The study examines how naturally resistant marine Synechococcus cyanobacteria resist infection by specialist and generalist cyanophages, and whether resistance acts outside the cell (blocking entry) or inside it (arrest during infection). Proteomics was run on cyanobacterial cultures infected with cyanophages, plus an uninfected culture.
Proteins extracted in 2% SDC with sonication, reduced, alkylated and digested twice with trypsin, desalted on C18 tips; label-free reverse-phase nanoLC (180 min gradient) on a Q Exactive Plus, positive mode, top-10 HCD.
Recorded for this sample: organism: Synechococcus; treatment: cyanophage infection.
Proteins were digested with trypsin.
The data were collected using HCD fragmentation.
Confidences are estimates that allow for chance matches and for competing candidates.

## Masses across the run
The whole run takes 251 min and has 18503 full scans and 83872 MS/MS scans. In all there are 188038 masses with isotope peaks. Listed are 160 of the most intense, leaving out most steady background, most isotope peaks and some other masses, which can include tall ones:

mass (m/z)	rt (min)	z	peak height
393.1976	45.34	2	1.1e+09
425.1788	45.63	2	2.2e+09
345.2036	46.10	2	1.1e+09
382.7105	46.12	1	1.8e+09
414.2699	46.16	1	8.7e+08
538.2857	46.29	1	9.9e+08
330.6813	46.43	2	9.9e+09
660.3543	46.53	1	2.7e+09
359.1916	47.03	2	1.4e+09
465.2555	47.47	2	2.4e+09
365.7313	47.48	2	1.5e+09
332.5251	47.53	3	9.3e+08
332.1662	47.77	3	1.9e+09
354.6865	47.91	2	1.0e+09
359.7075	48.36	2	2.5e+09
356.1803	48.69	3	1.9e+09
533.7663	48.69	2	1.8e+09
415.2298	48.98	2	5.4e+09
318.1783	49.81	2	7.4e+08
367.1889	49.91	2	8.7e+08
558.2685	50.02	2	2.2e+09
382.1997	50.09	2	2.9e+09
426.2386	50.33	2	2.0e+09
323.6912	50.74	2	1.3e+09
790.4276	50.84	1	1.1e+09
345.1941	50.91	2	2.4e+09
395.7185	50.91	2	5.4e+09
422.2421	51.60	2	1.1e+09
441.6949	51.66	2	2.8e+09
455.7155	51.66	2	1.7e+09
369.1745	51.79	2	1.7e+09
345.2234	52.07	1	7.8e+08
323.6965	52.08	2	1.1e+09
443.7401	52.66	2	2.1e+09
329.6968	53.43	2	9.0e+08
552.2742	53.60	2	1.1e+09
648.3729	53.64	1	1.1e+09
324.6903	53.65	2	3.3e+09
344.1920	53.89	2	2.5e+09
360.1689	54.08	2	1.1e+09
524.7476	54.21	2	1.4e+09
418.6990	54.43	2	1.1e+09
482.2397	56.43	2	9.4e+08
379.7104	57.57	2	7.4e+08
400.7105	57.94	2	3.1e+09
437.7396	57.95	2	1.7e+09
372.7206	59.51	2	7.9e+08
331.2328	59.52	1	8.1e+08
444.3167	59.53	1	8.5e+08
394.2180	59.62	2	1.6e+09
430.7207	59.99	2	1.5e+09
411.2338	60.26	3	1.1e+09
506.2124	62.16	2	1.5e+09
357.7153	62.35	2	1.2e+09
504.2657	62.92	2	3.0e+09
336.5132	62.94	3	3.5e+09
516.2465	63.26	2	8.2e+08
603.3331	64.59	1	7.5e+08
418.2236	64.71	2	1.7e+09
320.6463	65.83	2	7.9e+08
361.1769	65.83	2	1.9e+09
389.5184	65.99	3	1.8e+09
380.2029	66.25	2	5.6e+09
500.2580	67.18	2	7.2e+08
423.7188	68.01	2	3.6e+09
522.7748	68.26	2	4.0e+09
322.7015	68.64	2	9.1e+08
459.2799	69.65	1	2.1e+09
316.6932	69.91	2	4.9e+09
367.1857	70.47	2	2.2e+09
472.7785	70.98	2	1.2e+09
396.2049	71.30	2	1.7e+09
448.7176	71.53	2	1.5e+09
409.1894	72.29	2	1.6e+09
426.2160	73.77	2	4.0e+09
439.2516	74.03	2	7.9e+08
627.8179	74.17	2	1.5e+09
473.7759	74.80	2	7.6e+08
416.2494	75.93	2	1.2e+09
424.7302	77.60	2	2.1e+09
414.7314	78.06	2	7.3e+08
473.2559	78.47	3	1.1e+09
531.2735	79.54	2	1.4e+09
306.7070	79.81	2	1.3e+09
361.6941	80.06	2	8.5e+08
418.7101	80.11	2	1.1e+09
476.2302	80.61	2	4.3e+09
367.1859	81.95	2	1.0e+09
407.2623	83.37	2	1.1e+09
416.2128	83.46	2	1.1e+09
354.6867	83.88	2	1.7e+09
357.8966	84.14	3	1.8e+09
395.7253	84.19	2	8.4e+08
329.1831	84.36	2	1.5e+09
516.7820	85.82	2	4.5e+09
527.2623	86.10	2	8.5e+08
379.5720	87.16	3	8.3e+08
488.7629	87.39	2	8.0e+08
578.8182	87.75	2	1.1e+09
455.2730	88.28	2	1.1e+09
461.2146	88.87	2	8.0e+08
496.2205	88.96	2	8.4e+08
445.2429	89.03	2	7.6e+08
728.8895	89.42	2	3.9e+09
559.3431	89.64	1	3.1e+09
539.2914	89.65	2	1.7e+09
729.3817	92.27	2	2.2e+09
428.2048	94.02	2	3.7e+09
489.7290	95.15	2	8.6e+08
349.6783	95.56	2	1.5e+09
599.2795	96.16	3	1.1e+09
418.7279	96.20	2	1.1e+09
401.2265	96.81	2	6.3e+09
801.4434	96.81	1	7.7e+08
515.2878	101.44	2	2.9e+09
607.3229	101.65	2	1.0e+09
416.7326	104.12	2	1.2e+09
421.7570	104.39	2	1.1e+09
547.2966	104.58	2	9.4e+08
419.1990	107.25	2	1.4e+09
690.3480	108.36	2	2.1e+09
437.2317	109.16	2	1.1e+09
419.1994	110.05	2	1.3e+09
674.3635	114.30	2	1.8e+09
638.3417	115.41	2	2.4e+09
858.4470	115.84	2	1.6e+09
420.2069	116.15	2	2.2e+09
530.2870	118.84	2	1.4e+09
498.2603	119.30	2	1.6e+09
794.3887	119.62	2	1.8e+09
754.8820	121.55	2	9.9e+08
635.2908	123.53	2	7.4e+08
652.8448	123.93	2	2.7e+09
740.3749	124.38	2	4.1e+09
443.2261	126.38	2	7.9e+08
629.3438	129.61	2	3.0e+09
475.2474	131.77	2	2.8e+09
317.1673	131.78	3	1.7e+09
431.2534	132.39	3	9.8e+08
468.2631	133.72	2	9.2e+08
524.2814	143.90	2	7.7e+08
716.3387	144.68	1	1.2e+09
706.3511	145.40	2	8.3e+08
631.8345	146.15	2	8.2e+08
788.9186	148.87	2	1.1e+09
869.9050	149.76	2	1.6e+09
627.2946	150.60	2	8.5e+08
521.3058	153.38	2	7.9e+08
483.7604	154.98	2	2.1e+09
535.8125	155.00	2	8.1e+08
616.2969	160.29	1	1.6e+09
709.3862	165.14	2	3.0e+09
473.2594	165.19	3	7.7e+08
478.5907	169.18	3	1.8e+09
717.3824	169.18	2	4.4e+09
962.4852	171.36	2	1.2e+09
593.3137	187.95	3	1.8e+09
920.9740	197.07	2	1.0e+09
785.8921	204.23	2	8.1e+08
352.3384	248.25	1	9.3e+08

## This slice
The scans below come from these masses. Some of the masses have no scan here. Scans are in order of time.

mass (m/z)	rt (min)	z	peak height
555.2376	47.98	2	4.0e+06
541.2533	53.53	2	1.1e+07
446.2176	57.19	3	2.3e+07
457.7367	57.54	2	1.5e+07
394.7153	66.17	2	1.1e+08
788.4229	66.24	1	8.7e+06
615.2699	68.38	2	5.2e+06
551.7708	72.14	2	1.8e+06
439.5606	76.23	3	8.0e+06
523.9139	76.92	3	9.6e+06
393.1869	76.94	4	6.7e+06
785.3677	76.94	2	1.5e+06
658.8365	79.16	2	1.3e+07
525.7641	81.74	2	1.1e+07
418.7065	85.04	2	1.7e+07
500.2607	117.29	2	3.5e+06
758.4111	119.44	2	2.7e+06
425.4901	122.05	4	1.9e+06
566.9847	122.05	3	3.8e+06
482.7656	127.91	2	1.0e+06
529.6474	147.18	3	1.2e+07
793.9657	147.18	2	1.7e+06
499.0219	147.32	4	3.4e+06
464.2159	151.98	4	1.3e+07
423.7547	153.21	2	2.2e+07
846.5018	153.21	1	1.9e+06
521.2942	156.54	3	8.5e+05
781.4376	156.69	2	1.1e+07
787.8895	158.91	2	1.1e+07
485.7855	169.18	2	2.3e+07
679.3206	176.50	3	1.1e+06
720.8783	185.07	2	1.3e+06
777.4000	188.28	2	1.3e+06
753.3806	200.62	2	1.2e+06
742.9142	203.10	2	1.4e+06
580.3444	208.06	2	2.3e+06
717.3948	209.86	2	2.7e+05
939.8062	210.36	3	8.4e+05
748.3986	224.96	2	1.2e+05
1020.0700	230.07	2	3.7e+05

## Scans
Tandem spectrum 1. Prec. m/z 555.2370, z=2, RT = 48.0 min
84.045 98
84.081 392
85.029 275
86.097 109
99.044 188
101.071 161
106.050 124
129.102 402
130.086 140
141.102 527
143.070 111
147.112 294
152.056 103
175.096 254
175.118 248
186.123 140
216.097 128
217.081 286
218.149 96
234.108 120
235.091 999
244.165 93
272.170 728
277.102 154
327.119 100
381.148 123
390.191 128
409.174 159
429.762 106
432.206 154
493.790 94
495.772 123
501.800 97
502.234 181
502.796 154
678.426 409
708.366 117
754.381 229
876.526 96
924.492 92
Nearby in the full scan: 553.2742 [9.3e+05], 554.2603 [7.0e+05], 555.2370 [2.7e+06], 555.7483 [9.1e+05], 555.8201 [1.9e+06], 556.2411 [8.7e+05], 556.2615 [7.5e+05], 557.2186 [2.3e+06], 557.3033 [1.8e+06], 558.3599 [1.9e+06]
Annotation: no assignments
What it could be: no reliable match

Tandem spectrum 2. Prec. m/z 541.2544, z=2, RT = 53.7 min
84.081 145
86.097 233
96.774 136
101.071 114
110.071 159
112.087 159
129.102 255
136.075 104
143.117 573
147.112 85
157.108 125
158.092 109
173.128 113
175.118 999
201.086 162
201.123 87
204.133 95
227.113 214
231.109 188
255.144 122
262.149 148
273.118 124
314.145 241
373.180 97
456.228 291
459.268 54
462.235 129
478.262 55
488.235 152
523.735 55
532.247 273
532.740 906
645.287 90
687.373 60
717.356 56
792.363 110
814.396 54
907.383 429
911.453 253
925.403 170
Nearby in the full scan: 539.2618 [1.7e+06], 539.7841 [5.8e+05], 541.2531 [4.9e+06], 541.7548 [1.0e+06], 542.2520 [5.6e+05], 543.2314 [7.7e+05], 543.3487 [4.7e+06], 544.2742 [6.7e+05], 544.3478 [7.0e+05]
Annotation:
y1: 175.118
y9: 925.403
b3: 373.180
b7: 645.287
b8: 792.363
b9: 907.383
y1-18: 157.108
y1-17: 158.092
y2-17: 273.118
b2-17: 227.113
b7-18(2+): 314.145
precursor-18(2+): 532.247
precursor-17(2+): 532.740
imm(R-17): 112.087
What it could be: {"RSEGGTGFDR": 0.99}

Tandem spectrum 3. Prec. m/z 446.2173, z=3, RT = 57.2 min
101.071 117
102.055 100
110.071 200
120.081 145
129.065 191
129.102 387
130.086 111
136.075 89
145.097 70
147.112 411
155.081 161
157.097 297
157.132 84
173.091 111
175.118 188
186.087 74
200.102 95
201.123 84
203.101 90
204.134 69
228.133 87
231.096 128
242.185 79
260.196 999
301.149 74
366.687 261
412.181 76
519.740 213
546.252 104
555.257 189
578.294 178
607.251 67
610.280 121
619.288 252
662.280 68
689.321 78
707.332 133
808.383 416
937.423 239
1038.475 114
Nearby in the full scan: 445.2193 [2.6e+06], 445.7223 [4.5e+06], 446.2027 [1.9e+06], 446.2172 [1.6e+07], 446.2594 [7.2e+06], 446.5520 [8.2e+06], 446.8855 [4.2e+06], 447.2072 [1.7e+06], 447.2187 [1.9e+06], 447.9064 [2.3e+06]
Annotation:
y1: 147.112
y4: 578.294
y5: 707.332
y6: 808.383
y7: 937.423
y8: 1038.475
y8(2+): 519.740
y9(2+): 555.257
y11(2+): 619.288
b2: 157.097
b3: 228.133
y1-17: 130.086
y2-18: 301.149
y5-18: 689.321
y9-18(2+): 546.252
y11-18(2+): 610.280
a2: 129.102
GA-28 internal: 101.071
GA internal: 129.065
AT-28 internal: 145.097
AT-18 internal: 155.081
AT internal: 173.091
GAA internal: 200.102
TE-28 internal: 203.101
TE internal: 231.096
imm(E): 102.055
What it could be: {"VGAATETEMKD[Carbamidomethyl]K": 0.50, "VGAATETEMK[Carbamidomethyl]DK": 0.20}

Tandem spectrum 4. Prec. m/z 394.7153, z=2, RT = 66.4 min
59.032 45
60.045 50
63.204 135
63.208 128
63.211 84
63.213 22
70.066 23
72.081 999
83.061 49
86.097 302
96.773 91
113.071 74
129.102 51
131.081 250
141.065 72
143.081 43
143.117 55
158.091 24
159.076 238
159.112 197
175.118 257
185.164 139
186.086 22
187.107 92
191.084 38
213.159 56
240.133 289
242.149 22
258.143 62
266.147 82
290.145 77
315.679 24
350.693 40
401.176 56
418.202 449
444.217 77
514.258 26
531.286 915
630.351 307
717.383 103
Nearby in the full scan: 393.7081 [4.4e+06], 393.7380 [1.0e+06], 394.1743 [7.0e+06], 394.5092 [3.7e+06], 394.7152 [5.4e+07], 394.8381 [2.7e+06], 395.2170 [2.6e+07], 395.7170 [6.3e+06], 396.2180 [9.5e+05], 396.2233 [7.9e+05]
Annotation:
y1: 175.118
y2: 290.145
y3: 418.202
y4: 531.286
y4(2+): 266.147
y5: 630.351
y5(2+): 315.679
y6: 717.383
b2: 159.076
b3: 258.143
y1-17: 158.091
y3-17: 401.176
y4-17: 514.258
b2-18: 141.065
b3-18: 240.133
a2: 131.081
SV-28 internal: 159.112
VL-28 internal: 185.164
SV internal: 187.107
VL internal: 213.159
LQ internal: 242.149
imm(S): 60.045
imm(V): 72.081
imm(L/I): 86.097
What it could be: {"ASVLQDR": 0.99}

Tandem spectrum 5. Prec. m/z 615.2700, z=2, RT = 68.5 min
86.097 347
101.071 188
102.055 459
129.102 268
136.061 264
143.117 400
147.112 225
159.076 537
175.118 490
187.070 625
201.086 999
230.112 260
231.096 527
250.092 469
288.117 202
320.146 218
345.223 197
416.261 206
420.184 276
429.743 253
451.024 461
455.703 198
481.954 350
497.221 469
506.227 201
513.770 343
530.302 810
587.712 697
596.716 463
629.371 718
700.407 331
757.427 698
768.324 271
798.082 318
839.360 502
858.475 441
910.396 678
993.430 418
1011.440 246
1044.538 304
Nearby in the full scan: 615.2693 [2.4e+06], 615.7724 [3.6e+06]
Annotation:
y3: 320.146
b8: 768.324
b9: 839.360
b9(2+): 420.184
b10: 910.396
b10(2+): 455.703
b11: 1011.440
b11(2+): 506.227
y2-18: 201.086
b11-18: 993.430
b11-18(2+): 497.221
imm(L/I): 86.097
imm(E): 102.055
What it could be: {"SNHGLSGDAATEA": 0.75}

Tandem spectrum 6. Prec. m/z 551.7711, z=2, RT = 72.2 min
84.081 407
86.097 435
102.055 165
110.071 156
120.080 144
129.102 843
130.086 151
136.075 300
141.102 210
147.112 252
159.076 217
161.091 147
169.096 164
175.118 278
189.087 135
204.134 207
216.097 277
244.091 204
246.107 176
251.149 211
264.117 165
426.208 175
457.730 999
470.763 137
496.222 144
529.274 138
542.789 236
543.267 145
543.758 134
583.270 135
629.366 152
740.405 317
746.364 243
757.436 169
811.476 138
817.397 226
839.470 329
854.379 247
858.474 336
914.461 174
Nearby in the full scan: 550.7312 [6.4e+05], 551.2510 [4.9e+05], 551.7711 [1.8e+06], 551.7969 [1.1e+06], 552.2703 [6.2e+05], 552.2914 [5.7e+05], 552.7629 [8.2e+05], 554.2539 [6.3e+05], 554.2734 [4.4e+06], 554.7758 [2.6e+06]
Annotation:
y1: 147.112
y7: 746.364
y8: 817.397
y9: 914.461
y9(2+): 457.730
b2: 189.087
y1-18: 129.102
y1-17: 130.086
a2: 161.091
imm(K-17): 84.081
imm(L/I): 86.097
What it could be: {"TSPADADANLK": 0.90}

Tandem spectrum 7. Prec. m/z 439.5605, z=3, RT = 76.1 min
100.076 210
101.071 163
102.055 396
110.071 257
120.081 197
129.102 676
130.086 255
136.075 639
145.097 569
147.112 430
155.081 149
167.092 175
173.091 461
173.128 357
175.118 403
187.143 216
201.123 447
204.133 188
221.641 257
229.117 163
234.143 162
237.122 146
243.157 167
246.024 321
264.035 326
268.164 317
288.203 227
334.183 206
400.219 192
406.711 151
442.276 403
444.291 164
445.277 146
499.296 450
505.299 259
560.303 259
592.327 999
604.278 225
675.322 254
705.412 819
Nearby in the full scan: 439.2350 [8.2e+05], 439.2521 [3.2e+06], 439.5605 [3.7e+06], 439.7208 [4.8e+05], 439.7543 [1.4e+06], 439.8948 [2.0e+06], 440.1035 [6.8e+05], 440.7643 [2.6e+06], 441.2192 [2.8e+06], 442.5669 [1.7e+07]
Annotation: no assignments
What it could be: no reliable match

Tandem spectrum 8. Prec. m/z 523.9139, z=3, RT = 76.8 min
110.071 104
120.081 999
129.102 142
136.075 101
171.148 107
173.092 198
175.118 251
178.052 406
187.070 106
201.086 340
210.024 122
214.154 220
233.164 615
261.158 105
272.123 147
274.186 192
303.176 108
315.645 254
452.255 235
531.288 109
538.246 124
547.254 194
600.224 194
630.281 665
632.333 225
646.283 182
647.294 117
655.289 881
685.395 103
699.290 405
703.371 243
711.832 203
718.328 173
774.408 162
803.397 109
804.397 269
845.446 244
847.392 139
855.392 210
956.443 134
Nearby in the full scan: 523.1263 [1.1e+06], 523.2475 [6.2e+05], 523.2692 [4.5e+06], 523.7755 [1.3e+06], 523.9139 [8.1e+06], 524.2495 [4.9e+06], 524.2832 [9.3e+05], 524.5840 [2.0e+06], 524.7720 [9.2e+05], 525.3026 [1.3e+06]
Annotation:
y1: 175.118
y2: 274.186
y5: 647.294
y6: 718.328
y7: 855.392
y8: 956.443
y9(2+): 547.254
y11(2+): 655.289
y12(2+): 711.832
b2: 261.158
y9-18(2+): 538.246
y11-18(2+): 646.283
a2: 233.164
AE-28 internal: 173.092
AE internal: 201.086
imm(H): 110.071
imm(F): 120.081
What it could be: {"FLSEHTHAEDEVR": 0.99}

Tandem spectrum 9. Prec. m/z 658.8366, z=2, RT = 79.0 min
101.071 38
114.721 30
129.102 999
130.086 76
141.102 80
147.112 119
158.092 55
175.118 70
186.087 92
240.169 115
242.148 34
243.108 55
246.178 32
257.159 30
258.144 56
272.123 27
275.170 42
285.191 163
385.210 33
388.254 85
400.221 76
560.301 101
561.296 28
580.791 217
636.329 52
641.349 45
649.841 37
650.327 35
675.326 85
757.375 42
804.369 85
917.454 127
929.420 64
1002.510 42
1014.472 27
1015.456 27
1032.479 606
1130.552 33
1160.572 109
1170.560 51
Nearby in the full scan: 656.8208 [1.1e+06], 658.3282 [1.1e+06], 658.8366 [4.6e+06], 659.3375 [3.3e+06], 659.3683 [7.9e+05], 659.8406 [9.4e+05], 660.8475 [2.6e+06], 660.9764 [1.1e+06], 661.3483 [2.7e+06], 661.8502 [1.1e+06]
Annotation:
y1: 147.112
y2: 275.170
y3: 388.254
y5: 560.301
y6: 675.326
y7: 804.369
y8: 917.454
y9: 1032.479
y10: 1160.572
y10(2+): 580.791
b2: 285.191
b3: 400.221
b6: 757.375
b8: 929.420
b10: 1170.560
y1-17: 130.086
y2-18: 257.159
y2-17: 258.144
y9-18: 1014.472
y9-17: 1015.456
a1: 129.102
precursor-17(2+): 650.327
LQ internal: 242.148
imm(Q): 101.071
What it could be: {"[Carbamidomethyl]-VKDLEDGDLQK": 0.70}

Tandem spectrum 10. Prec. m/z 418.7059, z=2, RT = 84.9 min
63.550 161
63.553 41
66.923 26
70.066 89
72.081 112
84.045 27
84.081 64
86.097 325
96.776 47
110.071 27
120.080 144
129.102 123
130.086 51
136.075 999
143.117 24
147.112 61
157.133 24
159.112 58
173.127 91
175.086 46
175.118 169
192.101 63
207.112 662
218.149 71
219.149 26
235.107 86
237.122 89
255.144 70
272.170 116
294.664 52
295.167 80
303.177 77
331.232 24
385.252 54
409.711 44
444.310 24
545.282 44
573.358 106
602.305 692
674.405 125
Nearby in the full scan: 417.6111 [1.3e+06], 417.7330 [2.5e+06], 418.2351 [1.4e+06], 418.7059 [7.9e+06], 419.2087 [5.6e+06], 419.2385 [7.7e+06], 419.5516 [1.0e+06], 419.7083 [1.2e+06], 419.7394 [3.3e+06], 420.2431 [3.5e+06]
Annotation:
y1: 175.118
y2: 272.170
y3: 385.252
y4: 545.282
y5: 602.305
b2: 235.107
y2-17: 255.144
a2: 207.112
imm(P): 70.066
imm(L/I): 86.097
imm(Y): 136.075
What it could be: {"AYGC[Carbamidomethyl]IPR": 0.99}

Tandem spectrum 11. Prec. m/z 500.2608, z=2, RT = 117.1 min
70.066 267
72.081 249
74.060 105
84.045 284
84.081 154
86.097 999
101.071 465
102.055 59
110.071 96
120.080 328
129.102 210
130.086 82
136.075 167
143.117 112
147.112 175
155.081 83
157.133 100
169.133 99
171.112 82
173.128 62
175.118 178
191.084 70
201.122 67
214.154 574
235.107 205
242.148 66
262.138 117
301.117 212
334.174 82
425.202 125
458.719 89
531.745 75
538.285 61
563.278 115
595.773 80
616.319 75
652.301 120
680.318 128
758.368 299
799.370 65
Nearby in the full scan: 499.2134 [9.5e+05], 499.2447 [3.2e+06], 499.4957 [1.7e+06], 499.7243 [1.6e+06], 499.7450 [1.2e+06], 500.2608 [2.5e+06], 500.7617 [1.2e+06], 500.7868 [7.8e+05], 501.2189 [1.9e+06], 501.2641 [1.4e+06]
Annotation:
y1: 147.112
y2: 262.138
y3: 425.202
y4: 538.285
y6: 758.368
b2: 242.148
y1-18: 129.102
y1-17: 130.086
a1: 101.071
a2: 214.154
LG-28 internal: 143.117
LG internal: 171.112
LGY internal: 334.174
imm(K-17): 84.081
imm(L/I): 86.097
imm(Y): 136.075
What it could be: {"[Carbamidomethyl]-ALGYIYDK": 0.70}

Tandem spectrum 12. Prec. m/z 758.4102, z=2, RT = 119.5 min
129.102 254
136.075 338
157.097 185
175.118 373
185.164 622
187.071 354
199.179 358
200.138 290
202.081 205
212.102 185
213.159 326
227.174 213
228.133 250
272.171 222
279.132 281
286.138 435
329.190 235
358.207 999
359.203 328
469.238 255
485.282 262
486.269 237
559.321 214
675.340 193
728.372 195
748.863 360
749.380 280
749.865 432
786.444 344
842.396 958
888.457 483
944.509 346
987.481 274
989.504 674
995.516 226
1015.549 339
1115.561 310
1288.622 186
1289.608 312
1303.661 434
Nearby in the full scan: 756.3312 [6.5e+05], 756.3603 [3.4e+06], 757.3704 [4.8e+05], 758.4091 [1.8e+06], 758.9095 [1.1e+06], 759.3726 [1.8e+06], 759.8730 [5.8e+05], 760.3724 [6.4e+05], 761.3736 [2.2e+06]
Annotation:
y3: 358.207
y4: 486.269
y8: 888.457
y9: 989.504
y12: 1303.661
b2: 213.159
y1-18: 129.102
y4-17: 469.238
a2: 185.164
What it could be: {"LVSNLTGM[Oxidation]VVQPNK": 0.90}

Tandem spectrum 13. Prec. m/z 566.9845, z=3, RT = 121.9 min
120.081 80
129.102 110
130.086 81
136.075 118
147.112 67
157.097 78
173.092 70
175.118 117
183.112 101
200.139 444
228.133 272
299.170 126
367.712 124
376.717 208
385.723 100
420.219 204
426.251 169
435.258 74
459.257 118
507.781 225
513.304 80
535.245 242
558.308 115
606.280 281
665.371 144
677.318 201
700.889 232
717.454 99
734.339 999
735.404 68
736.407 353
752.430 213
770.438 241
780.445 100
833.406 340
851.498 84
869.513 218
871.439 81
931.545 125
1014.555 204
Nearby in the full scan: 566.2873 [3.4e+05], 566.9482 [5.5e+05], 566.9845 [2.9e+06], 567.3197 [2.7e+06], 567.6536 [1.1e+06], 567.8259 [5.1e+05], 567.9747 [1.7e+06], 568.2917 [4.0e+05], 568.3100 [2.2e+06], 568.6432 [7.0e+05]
Annotation:
y1: 175.118
y6: 780.445
y7(2+): 459.257
y8: 1014.555
y8(2+): 507.781
y9(2+): 558.308
y11(2+): 665.371
y12(2+): 700.889
y13(2+): 736.407
b2: 228.133
b3: 299.170
a2: 200.139
What it could be: {"NLAATITPHHLQINR": 0.99}

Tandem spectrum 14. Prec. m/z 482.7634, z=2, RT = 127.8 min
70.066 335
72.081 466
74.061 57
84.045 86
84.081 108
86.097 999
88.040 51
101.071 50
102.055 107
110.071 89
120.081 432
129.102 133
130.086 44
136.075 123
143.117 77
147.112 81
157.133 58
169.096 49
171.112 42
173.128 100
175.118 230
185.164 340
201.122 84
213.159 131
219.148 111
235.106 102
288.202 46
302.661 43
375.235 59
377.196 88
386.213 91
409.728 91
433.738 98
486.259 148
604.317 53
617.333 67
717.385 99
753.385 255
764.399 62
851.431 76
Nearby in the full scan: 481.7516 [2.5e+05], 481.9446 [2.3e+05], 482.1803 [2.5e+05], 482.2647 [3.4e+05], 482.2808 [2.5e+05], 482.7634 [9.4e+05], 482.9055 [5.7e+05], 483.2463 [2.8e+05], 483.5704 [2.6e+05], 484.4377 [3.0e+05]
Annotation:
y1: 175.118
y5: 617.333
y6: 764.399
y7: 851.431
b2: 201.122
a2: 173.128
imm(Q-17): 84.045
imm(L/I): 86.097
imm(Q): 101.071
imm(F): 120.081
What it could be: {"LSFSQLNR": 0.98}

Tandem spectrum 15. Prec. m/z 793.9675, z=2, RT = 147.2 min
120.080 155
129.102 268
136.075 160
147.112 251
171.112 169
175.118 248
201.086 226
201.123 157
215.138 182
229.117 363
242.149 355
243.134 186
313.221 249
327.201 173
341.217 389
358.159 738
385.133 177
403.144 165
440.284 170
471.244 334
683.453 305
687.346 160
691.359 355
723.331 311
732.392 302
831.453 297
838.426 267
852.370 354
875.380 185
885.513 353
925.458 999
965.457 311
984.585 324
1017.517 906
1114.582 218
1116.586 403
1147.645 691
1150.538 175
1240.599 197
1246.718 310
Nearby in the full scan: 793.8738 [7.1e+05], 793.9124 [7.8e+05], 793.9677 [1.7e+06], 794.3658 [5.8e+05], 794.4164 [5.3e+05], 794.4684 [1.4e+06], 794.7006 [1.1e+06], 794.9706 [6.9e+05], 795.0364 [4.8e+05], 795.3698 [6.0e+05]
Annotation:
y1: 147.112
y6: 683.453
y8: 885.513
y9: 984.585
y10: 1147.645
y11: 1246.718
b2: 171.112
b3: 242.149
b4: 341.217
b5: 440.284
y1-18: 129.102
a4: 313.221
GAVV internal: 327.201
imm(Y): 136.075
What it could be: {"LGAVVYVSDIRPAVK": 0.99}

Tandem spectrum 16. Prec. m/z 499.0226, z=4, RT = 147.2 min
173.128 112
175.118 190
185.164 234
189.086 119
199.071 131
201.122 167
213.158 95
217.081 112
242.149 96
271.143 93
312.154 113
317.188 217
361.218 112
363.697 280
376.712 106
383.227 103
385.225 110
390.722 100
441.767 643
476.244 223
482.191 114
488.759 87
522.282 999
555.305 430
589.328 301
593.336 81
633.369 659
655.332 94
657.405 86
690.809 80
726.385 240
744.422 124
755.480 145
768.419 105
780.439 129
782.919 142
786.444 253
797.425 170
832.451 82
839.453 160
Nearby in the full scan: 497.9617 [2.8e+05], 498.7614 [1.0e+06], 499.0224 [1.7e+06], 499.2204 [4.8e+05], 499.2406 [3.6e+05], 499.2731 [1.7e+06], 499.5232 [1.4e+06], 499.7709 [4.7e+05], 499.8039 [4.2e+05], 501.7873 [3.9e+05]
Annotation:
y1: 175.118
y3: 361.218
y4: 476.244
y5: 589.328
y6: 726.385
y6(2+): 363.697
y7: 797.425
y14(2+): 782.919
y14(3+): 522.282
y15(2+): 832.451
y15(3+): 555.305
b2: 217.081
b2-18: 199.071
b3-18: 312.154
a2: 189.086
SL-28 internal: 173.128
LV-28 internal: 185.164
SL internal: 201.122
LV internal: 213.158
VAA internal: 242.149
What it could be: {"ESLVAARPQMIAHLDSVR": 0.99}

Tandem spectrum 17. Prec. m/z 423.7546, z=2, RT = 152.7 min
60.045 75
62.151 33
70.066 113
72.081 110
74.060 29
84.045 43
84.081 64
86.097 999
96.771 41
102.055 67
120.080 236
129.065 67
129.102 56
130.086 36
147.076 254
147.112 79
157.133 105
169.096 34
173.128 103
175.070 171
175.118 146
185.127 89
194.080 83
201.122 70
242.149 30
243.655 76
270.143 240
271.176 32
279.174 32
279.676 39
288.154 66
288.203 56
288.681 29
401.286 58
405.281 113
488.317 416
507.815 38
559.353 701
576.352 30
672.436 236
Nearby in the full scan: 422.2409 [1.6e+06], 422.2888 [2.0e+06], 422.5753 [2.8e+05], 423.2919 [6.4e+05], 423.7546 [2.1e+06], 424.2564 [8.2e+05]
Annotation:
y1: 175.118
y2: 288.203
y3: 401.286
y4: 488.317
y5: 559.353
y6: 672.436
b2: 175.070
b3: 288.154
y2-17: 271.176
b3-18: 270.143
a1: 60.045
a2: 147.076
LA-28 internal: 157.133
SL-28 internal: 173.128
LA internal: 185.127
SL internal: 201.122
imm(L/I): 86.097
What it could be: {"SSLASLLR": 0.99}

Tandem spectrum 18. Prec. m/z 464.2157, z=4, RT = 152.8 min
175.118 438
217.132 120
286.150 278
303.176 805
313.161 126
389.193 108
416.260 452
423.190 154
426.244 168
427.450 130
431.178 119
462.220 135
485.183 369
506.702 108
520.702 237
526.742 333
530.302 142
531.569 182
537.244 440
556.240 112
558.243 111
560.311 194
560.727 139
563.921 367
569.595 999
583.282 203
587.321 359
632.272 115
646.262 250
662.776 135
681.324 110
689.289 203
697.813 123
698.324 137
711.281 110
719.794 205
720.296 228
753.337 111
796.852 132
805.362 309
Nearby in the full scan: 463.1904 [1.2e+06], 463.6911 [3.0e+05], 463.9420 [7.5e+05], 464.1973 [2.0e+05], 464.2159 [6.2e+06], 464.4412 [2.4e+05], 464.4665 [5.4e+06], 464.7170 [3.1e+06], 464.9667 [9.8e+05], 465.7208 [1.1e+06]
Annotation: no assignments
What it could be: unassigned

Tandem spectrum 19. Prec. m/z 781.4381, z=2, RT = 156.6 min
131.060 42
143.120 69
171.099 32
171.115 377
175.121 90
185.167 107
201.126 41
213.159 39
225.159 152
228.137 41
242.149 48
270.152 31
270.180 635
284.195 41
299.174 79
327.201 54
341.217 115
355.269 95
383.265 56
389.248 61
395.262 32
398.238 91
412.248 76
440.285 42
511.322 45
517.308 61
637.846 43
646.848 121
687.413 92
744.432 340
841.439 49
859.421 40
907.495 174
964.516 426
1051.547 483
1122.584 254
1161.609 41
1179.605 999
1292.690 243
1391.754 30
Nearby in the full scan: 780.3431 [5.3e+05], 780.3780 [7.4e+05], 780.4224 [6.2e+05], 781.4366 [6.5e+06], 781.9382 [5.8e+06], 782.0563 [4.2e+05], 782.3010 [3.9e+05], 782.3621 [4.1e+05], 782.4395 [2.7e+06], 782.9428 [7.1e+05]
Annotation:
y3: 389.248
y4: 517.308
y6: 687.413
y7: 744.432
y8: 907.495
y9: 964.516
y10: 1051.547
y11: 1122.584
y12: 1179.605
y13: 1292.690
y13(2+): 646.848
y14: 1391.754
b3: 270.180
b4: 383.265
b5: 440.285
b6: 511.322
y13-18(2+): 637.846
a4: 355.269
VI internal: 213.159
LQ internal: 242.149
AVI internal: 284.195
AVIG internal: 341.217
What it could be: {"VAVIGASGYGGLQTIR": 0.99}

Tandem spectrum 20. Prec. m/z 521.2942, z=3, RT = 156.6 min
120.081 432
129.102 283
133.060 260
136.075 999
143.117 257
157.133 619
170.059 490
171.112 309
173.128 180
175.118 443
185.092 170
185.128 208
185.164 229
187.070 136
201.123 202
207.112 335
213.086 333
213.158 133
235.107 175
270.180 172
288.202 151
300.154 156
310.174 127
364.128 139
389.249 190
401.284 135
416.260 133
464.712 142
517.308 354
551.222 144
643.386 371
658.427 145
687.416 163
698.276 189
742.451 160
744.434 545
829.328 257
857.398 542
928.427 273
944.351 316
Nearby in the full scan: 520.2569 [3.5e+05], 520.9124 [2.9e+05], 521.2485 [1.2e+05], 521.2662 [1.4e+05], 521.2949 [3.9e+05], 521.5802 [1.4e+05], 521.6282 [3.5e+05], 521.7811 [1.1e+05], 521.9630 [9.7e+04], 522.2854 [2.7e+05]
The same neutral mass as scan 19, in a different charge state and at about the same time. The peaks in common include scan 19's b3, y3, y4, y6 and y7.
Annotation:
y1: 175.118
y2: 288.202
y3: 389.249
y4: 517.308
y6: 687.416
y7: 744.434
b2: 171.112
b3: 270.180
a2: 143.117
imm(Y): 136.075
What it could be: {"VAVIGASGYGGLQTIR": 0.99}

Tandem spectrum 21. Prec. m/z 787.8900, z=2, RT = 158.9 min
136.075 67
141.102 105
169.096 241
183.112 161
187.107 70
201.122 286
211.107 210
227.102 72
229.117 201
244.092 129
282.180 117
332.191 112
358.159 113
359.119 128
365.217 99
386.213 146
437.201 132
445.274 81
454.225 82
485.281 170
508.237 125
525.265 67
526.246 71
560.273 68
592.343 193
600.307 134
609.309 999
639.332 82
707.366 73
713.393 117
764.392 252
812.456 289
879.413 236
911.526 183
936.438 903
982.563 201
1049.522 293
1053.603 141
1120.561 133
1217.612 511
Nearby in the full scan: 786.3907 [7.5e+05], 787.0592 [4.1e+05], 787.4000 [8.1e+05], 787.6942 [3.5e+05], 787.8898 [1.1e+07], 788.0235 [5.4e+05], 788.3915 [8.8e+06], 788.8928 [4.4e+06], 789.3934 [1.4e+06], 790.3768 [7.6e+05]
Annotation:
y3: 386.213
y4: 485.281
y5: 600.307
y6: 713.393
y7: 812.456
y8: 911.526
y9: 982.563
y10: 1053.603
b2: 244.092
b3: 359.119
imm(Y): 136.075
What it could be: {"NEDYAAVVIDVPNR": 0.99}

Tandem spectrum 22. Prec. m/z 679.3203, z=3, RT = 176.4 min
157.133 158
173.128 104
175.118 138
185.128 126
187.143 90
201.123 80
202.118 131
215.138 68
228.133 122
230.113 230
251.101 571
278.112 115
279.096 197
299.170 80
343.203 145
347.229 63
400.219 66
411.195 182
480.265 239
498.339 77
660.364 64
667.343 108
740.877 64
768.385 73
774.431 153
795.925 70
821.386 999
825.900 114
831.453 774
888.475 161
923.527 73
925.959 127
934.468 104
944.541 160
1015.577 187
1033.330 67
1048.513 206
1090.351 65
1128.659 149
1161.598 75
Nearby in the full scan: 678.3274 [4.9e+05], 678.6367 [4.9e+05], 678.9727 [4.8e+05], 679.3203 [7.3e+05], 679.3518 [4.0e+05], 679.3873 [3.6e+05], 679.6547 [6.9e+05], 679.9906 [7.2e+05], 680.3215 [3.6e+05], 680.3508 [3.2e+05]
Annotation:
y1: 175.118
y3: 343.203
y4: 480.265
y7: 821.386
y7(2+): 411.195
y8: 934.468
y9: 1048.513
y10: 1161.598
y12(2+): 667.343
y13(2+): 740.877
b2: 279.096
a2: 251.101
AL-28 internal: 157.133
AL internal: 185.128
LN internal: 228.133
YN internal: 278.112
ALN internal: 299.170
TALN internal: 400.219
What it could be: {"DYYNFTALNIPEDHPAR": 0.99}

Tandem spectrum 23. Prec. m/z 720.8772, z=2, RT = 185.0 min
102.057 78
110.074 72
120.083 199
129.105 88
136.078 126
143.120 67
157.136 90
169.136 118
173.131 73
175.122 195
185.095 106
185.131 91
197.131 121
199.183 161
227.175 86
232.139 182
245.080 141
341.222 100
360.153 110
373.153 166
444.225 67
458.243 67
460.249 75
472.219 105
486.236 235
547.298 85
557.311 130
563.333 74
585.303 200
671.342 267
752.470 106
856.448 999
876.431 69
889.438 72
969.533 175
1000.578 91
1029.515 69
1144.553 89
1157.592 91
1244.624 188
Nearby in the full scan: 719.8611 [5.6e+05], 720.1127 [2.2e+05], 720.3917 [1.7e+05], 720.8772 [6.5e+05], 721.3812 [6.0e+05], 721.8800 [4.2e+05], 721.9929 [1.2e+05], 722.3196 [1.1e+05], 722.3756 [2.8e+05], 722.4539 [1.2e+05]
Annotation:
y2: 232.139
y4: 460.249
y8: 856.448
y9: 969.533
y11: 1157.592
y12: 1244.624
y13(2+): 671.342
b5: 472.219
b6: 585.303
a5: 444.225
a6: 557.311
PSGM internal: 373.153
PSGML internal: 486.236
What it could be: {"VPSGMLPALDLDGR": 0.99}

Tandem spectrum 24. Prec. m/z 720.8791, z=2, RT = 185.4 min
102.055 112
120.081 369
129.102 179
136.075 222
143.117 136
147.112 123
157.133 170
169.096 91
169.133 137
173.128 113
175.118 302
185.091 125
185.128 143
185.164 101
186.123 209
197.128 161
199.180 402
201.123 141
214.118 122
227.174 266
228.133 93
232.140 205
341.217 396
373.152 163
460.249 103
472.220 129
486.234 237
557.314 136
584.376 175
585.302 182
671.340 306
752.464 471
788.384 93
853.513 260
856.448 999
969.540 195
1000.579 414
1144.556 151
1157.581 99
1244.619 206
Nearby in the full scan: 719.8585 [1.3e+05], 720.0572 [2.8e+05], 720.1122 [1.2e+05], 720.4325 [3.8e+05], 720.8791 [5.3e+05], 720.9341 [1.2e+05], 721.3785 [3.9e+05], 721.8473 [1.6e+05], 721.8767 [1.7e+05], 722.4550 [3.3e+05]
The same precursor as scan 23 and at about the same time. The peaks in common include scan 23's b6, y2, y4, y8, y9, y11, y12 and y13(2+).
Annotation:
y1: 175.118
y2: 232.140
y4: 460.249
y8: 856.448
y9: 969.540
y11: 1157.581
y12: 1244.619
y13(2+): 671.340
b2: 197.128
b5: 472.220
b6: 585.302
a2: 169.133
PSGM internal: 373.152
PSGML internal: 486.234
What it could be: {"VPSGMLPALDLDGR": 0.99}

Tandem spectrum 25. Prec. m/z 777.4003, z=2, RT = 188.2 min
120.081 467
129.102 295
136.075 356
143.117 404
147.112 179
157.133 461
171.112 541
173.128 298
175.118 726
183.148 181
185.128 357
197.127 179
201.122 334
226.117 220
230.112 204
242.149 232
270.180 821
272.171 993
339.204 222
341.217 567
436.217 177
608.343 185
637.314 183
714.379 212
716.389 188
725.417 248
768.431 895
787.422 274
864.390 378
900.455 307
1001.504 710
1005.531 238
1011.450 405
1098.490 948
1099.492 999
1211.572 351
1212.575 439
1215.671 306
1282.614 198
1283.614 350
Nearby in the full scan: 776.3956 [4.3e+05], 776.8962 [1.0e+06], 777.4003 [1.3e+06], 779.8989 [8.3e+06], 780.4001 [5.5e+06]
Annotation:
y1: 175.118
y7: 864.390
y9: 1098.490
y10: 1211.572
y11: 1282.614
b2: 171.112
b3: 270.180
b4: 341.217
a2: 143.117
imm(F): 120.081
y9 isotope: 1099.492
y10 isotope: 1212.575
y11 isotope: 1283.614
What it could be: {"GLVALSFNNFQADR as its M+2 isotope": 0.99}

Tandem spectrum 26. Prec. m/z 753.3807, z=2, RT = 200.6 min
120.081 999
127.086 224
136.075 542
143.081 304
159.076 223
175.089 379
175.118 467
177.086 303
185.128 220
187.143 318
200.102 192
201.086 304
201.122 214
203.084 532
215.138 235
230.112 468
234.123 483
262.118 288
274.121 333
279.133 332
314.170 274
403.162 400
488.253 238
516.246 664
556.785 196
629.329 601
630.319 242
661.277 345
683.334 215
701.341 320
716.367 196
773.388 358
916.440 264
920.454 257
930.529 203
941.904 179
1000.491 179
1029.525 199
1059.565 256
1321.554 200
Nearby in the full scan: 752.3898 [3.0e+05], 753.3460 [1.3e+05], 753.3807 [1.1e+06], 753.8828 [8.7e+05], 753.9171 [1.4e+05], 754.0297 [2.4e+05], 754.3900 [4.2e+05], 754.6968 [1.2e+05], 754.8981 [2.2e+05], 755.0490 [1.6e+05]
Annotation:
y2: 177.086
b2: 203.084
b3: 274.121
b4: 403.162
b5: 516.246
b6: 629.329
b9: 916.440
b10: 1029.525
y2-18: 159.076
y3-18: 230.112
y7-18: 701.341
a2: 175.089
a5: 488.253
AEL internal: 314.170
What it could be: {"AMAELLGTELTQAAS": 0.99}

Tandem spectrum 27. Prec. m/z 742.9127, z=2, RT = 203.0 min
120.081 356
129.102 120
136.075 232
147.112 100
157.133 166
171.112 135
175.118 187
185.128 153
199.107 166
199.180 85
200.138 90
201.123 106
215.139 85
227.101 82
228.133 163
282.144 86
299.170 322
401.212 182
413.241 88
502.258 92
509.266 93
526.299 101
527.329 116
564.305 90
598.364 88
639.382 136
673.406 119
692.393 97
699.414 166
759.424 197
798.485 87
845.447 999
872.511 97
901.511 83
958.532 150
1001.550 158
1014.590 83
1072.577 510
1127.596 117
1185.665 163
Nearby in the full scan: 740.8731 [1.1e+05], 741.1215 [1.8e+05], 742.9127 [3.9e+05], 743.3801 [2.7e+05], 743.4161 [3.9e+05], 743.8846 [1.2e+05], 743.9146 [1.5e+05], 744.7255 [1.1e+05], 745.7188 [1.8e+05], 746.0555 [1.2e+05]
Annotation:
y1: 147.112
y7: 759.424
y8: 872.511
y9: 1001.550
y10: 1072.577
y11: 1185.665
y13(2+): 692.393
b2: 199.107
b4: 413.241
y1-18: 129.102
b3-18: 282.144
a2: 171.112
What it could be: {"TPTLAELGEAELLK": 0.99}

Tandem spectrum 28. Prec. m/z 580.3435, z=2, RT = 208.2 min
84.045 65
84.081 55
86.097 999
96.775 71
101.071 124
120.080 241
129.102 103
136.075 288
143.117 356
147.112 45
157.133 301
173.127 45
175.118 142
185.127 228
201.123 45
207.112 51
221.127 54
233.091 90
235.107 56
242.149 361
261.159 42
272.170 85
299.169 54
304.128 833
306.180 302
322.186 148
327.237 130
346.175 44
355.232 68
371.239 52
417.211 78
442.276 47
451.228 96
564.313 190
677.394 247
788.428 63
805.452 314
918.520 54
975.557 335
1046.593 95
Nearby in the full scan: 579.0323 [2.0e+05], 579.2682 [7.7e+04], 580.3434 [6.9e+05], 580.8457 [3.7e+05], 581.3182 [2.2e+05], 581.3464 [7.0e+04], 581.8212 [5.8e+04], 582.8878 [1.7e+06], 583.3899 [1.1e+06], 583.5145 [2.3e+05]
Annotation:
y1: 175.118
y2: 322.186
y3: 451.228
y4: 564.313
y5: 677.394
y6: 805.452
y8: 975.557
y9: 1046.593
b2: 185.127
b3: 242.149
b4: 355.232
y6-17: 788.428
a2: 157.133
a4: 327.237
GLQ internal: 299.169
imm(E-18): 84.045
imm(L/I): 86.097
imm(Q): 101.071
imm(F): 120.080
What it could be: {"LAGLQLLEFR": 0.99}

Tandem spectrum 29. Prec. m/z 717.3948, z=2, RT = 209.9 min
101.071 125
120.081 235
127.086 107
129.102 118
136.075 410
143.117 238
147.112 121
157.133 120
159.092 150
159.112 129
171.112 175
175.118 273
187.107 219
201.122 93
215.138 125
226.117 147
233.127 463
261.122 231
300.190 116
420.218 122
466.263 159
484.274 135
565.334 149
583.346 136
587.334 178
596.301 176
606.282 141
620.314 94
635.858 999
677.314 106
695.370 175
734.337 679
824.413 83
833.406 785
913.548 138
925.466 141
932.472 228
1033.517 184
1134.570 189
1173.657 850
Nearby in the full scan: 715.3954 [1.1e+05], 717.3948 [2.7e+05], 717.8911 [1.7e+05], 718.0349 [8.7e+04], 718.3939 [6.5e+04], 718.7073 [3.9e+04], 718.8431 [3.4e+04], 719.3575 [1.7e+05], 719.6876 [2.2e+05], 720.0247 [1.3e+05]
Annotation:
y1: 175.118
y8: 913.548
y10: 1173.657
y10(2+): 587.334
y11(2+): 635.858
b2: 261.122
a2: 233.127
imm(Y): 136.075
What it could be: {"YPPYGIDLNLLR": 0.90}
Looks chimeric with: SVITTVVGAADSASR (2+), giving b2 187.107, b3 300.190, y4 420.218, y6 606.282, y7 677.314, y8 734.337, y9 833.406, y10 932.472, y11 1033.517, y12 1134.570

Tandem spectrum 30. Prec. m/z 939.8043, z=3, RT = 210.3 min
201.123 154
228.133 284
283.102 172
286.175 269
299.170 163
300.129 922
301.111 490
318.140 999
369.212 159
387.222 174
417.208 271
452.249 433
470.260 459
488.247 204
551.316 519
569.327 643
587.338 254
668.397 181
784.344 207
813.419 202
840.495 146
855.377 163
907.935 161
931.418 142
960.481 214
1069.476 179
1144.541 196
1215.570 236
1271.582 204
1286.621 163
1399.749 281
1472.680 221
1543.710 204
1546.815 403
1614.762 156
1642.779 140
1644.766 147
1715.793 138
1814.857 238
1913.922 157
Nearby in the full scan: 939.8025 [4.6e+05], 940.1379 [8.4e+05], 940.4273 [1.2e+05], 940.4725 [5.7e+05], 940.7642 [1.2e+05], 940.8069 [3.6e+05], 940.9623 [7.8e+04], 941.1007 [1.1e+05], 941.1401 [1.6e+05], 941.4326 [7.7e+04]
Annotation:
y3: 318.140
y4: 417.208
y5: 488.247
y12: 1271.582
b3: 286.175
b4: 387.222
b6: 587.338
b15: 1399.749
b16: 1546.815
y3-18: 300.129
y3-17: 301.111
b4-18: 369.212
b5-18: 470.260
b6-18: 569.327
b7-18: 668.397
VT internal: 201.123
VQ internal: 228.133
AVQ internal: 299.170
What it could be: {"SVVTTVVTAADAAGRFPSQNDLEAVQGN": 0.90}

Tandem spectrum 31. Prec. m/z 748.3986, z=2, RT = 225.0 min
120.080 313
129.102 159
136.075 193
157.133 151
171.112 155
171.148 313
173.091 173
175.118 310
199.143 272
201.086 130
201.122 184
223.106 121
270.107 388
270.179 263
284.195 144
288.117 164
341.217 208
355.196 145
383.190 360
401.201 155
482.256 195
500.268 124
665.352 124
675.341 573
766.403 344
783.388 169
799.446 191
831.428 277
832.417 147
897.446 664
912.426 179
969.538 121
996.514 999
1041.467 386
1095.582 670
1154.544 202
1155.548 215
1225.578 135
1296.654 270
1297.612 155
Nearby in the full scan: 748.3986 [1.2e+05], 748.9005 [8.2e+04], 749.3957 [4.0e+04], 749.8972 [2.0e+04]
Annotation:
y1: 175.118
y5: 665.352
y6: 766.403
y7: 897.446
y8: 996.514
y9: 1095.582
b2: 201.086
b3: 288.117
b4: 401.201
b5: 500.268
b8: 831.428
b3-18: 270.107
b4-18: 383.190
b5-18: 482.256
a2: 173.091
VV-28 internal: 171.148
VV internal: 199.143
SI internal: 201.122
imm(F): 120.080
What it could be: {"EASIVVMTTEIFR": 0.90}

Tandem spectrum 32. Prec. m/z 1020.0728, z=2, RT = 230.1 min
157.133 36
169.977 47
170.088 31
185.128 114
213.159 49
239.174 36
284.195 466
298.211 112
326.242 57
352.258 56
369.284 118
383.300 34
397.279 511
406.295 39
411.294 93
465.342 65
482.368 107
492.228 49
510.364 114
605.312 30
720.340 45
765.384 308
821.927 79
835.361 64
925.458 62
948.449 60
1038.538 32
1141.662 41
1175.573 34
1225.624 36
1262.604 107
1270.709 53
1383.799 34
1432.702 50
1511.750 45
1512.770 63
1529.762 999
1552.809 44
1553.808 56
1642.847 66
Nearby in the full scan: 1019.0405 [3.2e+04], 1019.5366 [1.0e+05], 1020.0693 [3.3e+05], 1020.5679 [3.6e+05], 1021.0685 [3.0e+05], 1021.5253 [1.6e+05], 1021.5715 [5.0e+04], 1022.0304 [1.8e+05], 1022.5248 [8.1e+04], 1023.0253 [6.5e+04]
Annotation:
y4: 492.228
y5: 605.312
y6: 720.340
y7: 835.361
y8: 948.449
y10: 1175.573
y11: 1262.604
y13: 1432.702
y14: 1529.762
y14(2+): 765.384
y15: 1642.847
y15(2+): 821.927
b2: 185.128
b3: 284.195
b4: 397.279
b5: 510.364
y14-18: 1511.750
a2: 157.133
a4: 369.284
a5: 482.368
LV internal: 213.159
LVL internal: 326.242
What it could be: {"ALVLLPGLSNLIDDISEEK": 0.90}

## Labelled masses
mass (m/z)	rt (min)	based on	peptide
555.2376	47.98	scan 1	unknown
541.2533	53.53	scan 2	RSEGGTGFDR
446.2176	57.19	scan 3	VGAATETEMKD[Carbamidomethyl]K (only a guess)
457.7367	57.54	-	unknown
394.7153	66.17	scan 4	ASVLQDR
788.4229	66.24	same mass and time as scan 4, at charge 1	ASVLQDR
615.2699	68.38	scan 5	SNHGLSGDAATEA (uncertain)
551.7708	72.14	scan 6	TSPADADANLK
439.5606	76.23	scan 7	unknown
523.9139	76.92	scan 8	FLSEHTHAEDEVR
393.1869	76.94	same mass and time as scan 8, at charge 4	FLSEHTHAEDEVR
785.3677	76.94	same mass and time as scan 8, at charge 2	FLSEHTHAEDEVR
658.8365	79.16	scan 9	[Carbamidomethyl]-VKDLEDGDLQK (uncertain)
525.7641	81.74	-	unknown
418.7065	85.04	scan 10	AYGC[Carbamidomethyl]IPR
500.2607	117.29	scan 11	[Carbamidomethyl]-ALGYIYDK (uncertain)
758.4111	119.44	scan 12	LVSNLTGM[Oxidation]VVQPNK
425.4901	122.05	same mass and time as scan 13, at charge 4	NLAATITPHHLQINR
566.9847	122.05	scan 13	NLAATITPHHLQINR
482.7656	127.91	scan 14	LSFSQLNR
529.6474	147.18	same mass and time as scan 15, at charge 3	LGAVVYVSDIRPAVK
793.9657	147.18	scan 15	LGAVVYVSDIRPAVK
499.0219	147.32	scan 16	ESLVAARPQMIAHLDSVR
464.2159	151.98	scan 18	unknown
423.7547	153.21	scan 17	SSLASLLR
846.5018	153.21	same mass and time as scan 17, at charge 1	SSLASLLR
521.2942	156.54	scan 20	VAVIGASGYGGLQTIR
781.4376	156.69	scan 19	VAVIGASGYGGLQTIR
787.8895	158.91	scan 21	NEDYAAVVIDVPNR
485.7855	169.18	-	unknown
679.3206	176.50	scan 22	DYYNFTALNIPEDHPAR
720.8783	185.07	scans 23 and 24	VPSGMLPALDLDGR
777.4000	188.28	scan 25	GLVALSFNNFQADR as its M+2 isotope
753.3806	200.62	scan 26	AMAELLGTELTQAAS
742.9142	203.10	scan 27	TPTLAELGEAELLK
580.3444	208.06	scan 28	LAGLQLLEFR
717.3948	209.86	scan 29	YPPYGIDLNLLR
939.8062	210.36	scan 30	SVVTTVVTAADAAGRFPSQNDLEAVQGN
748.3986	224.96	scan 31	EASIVVMTTEIFR
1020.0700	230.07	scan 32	ALVLLPGLSNLIDDISEEK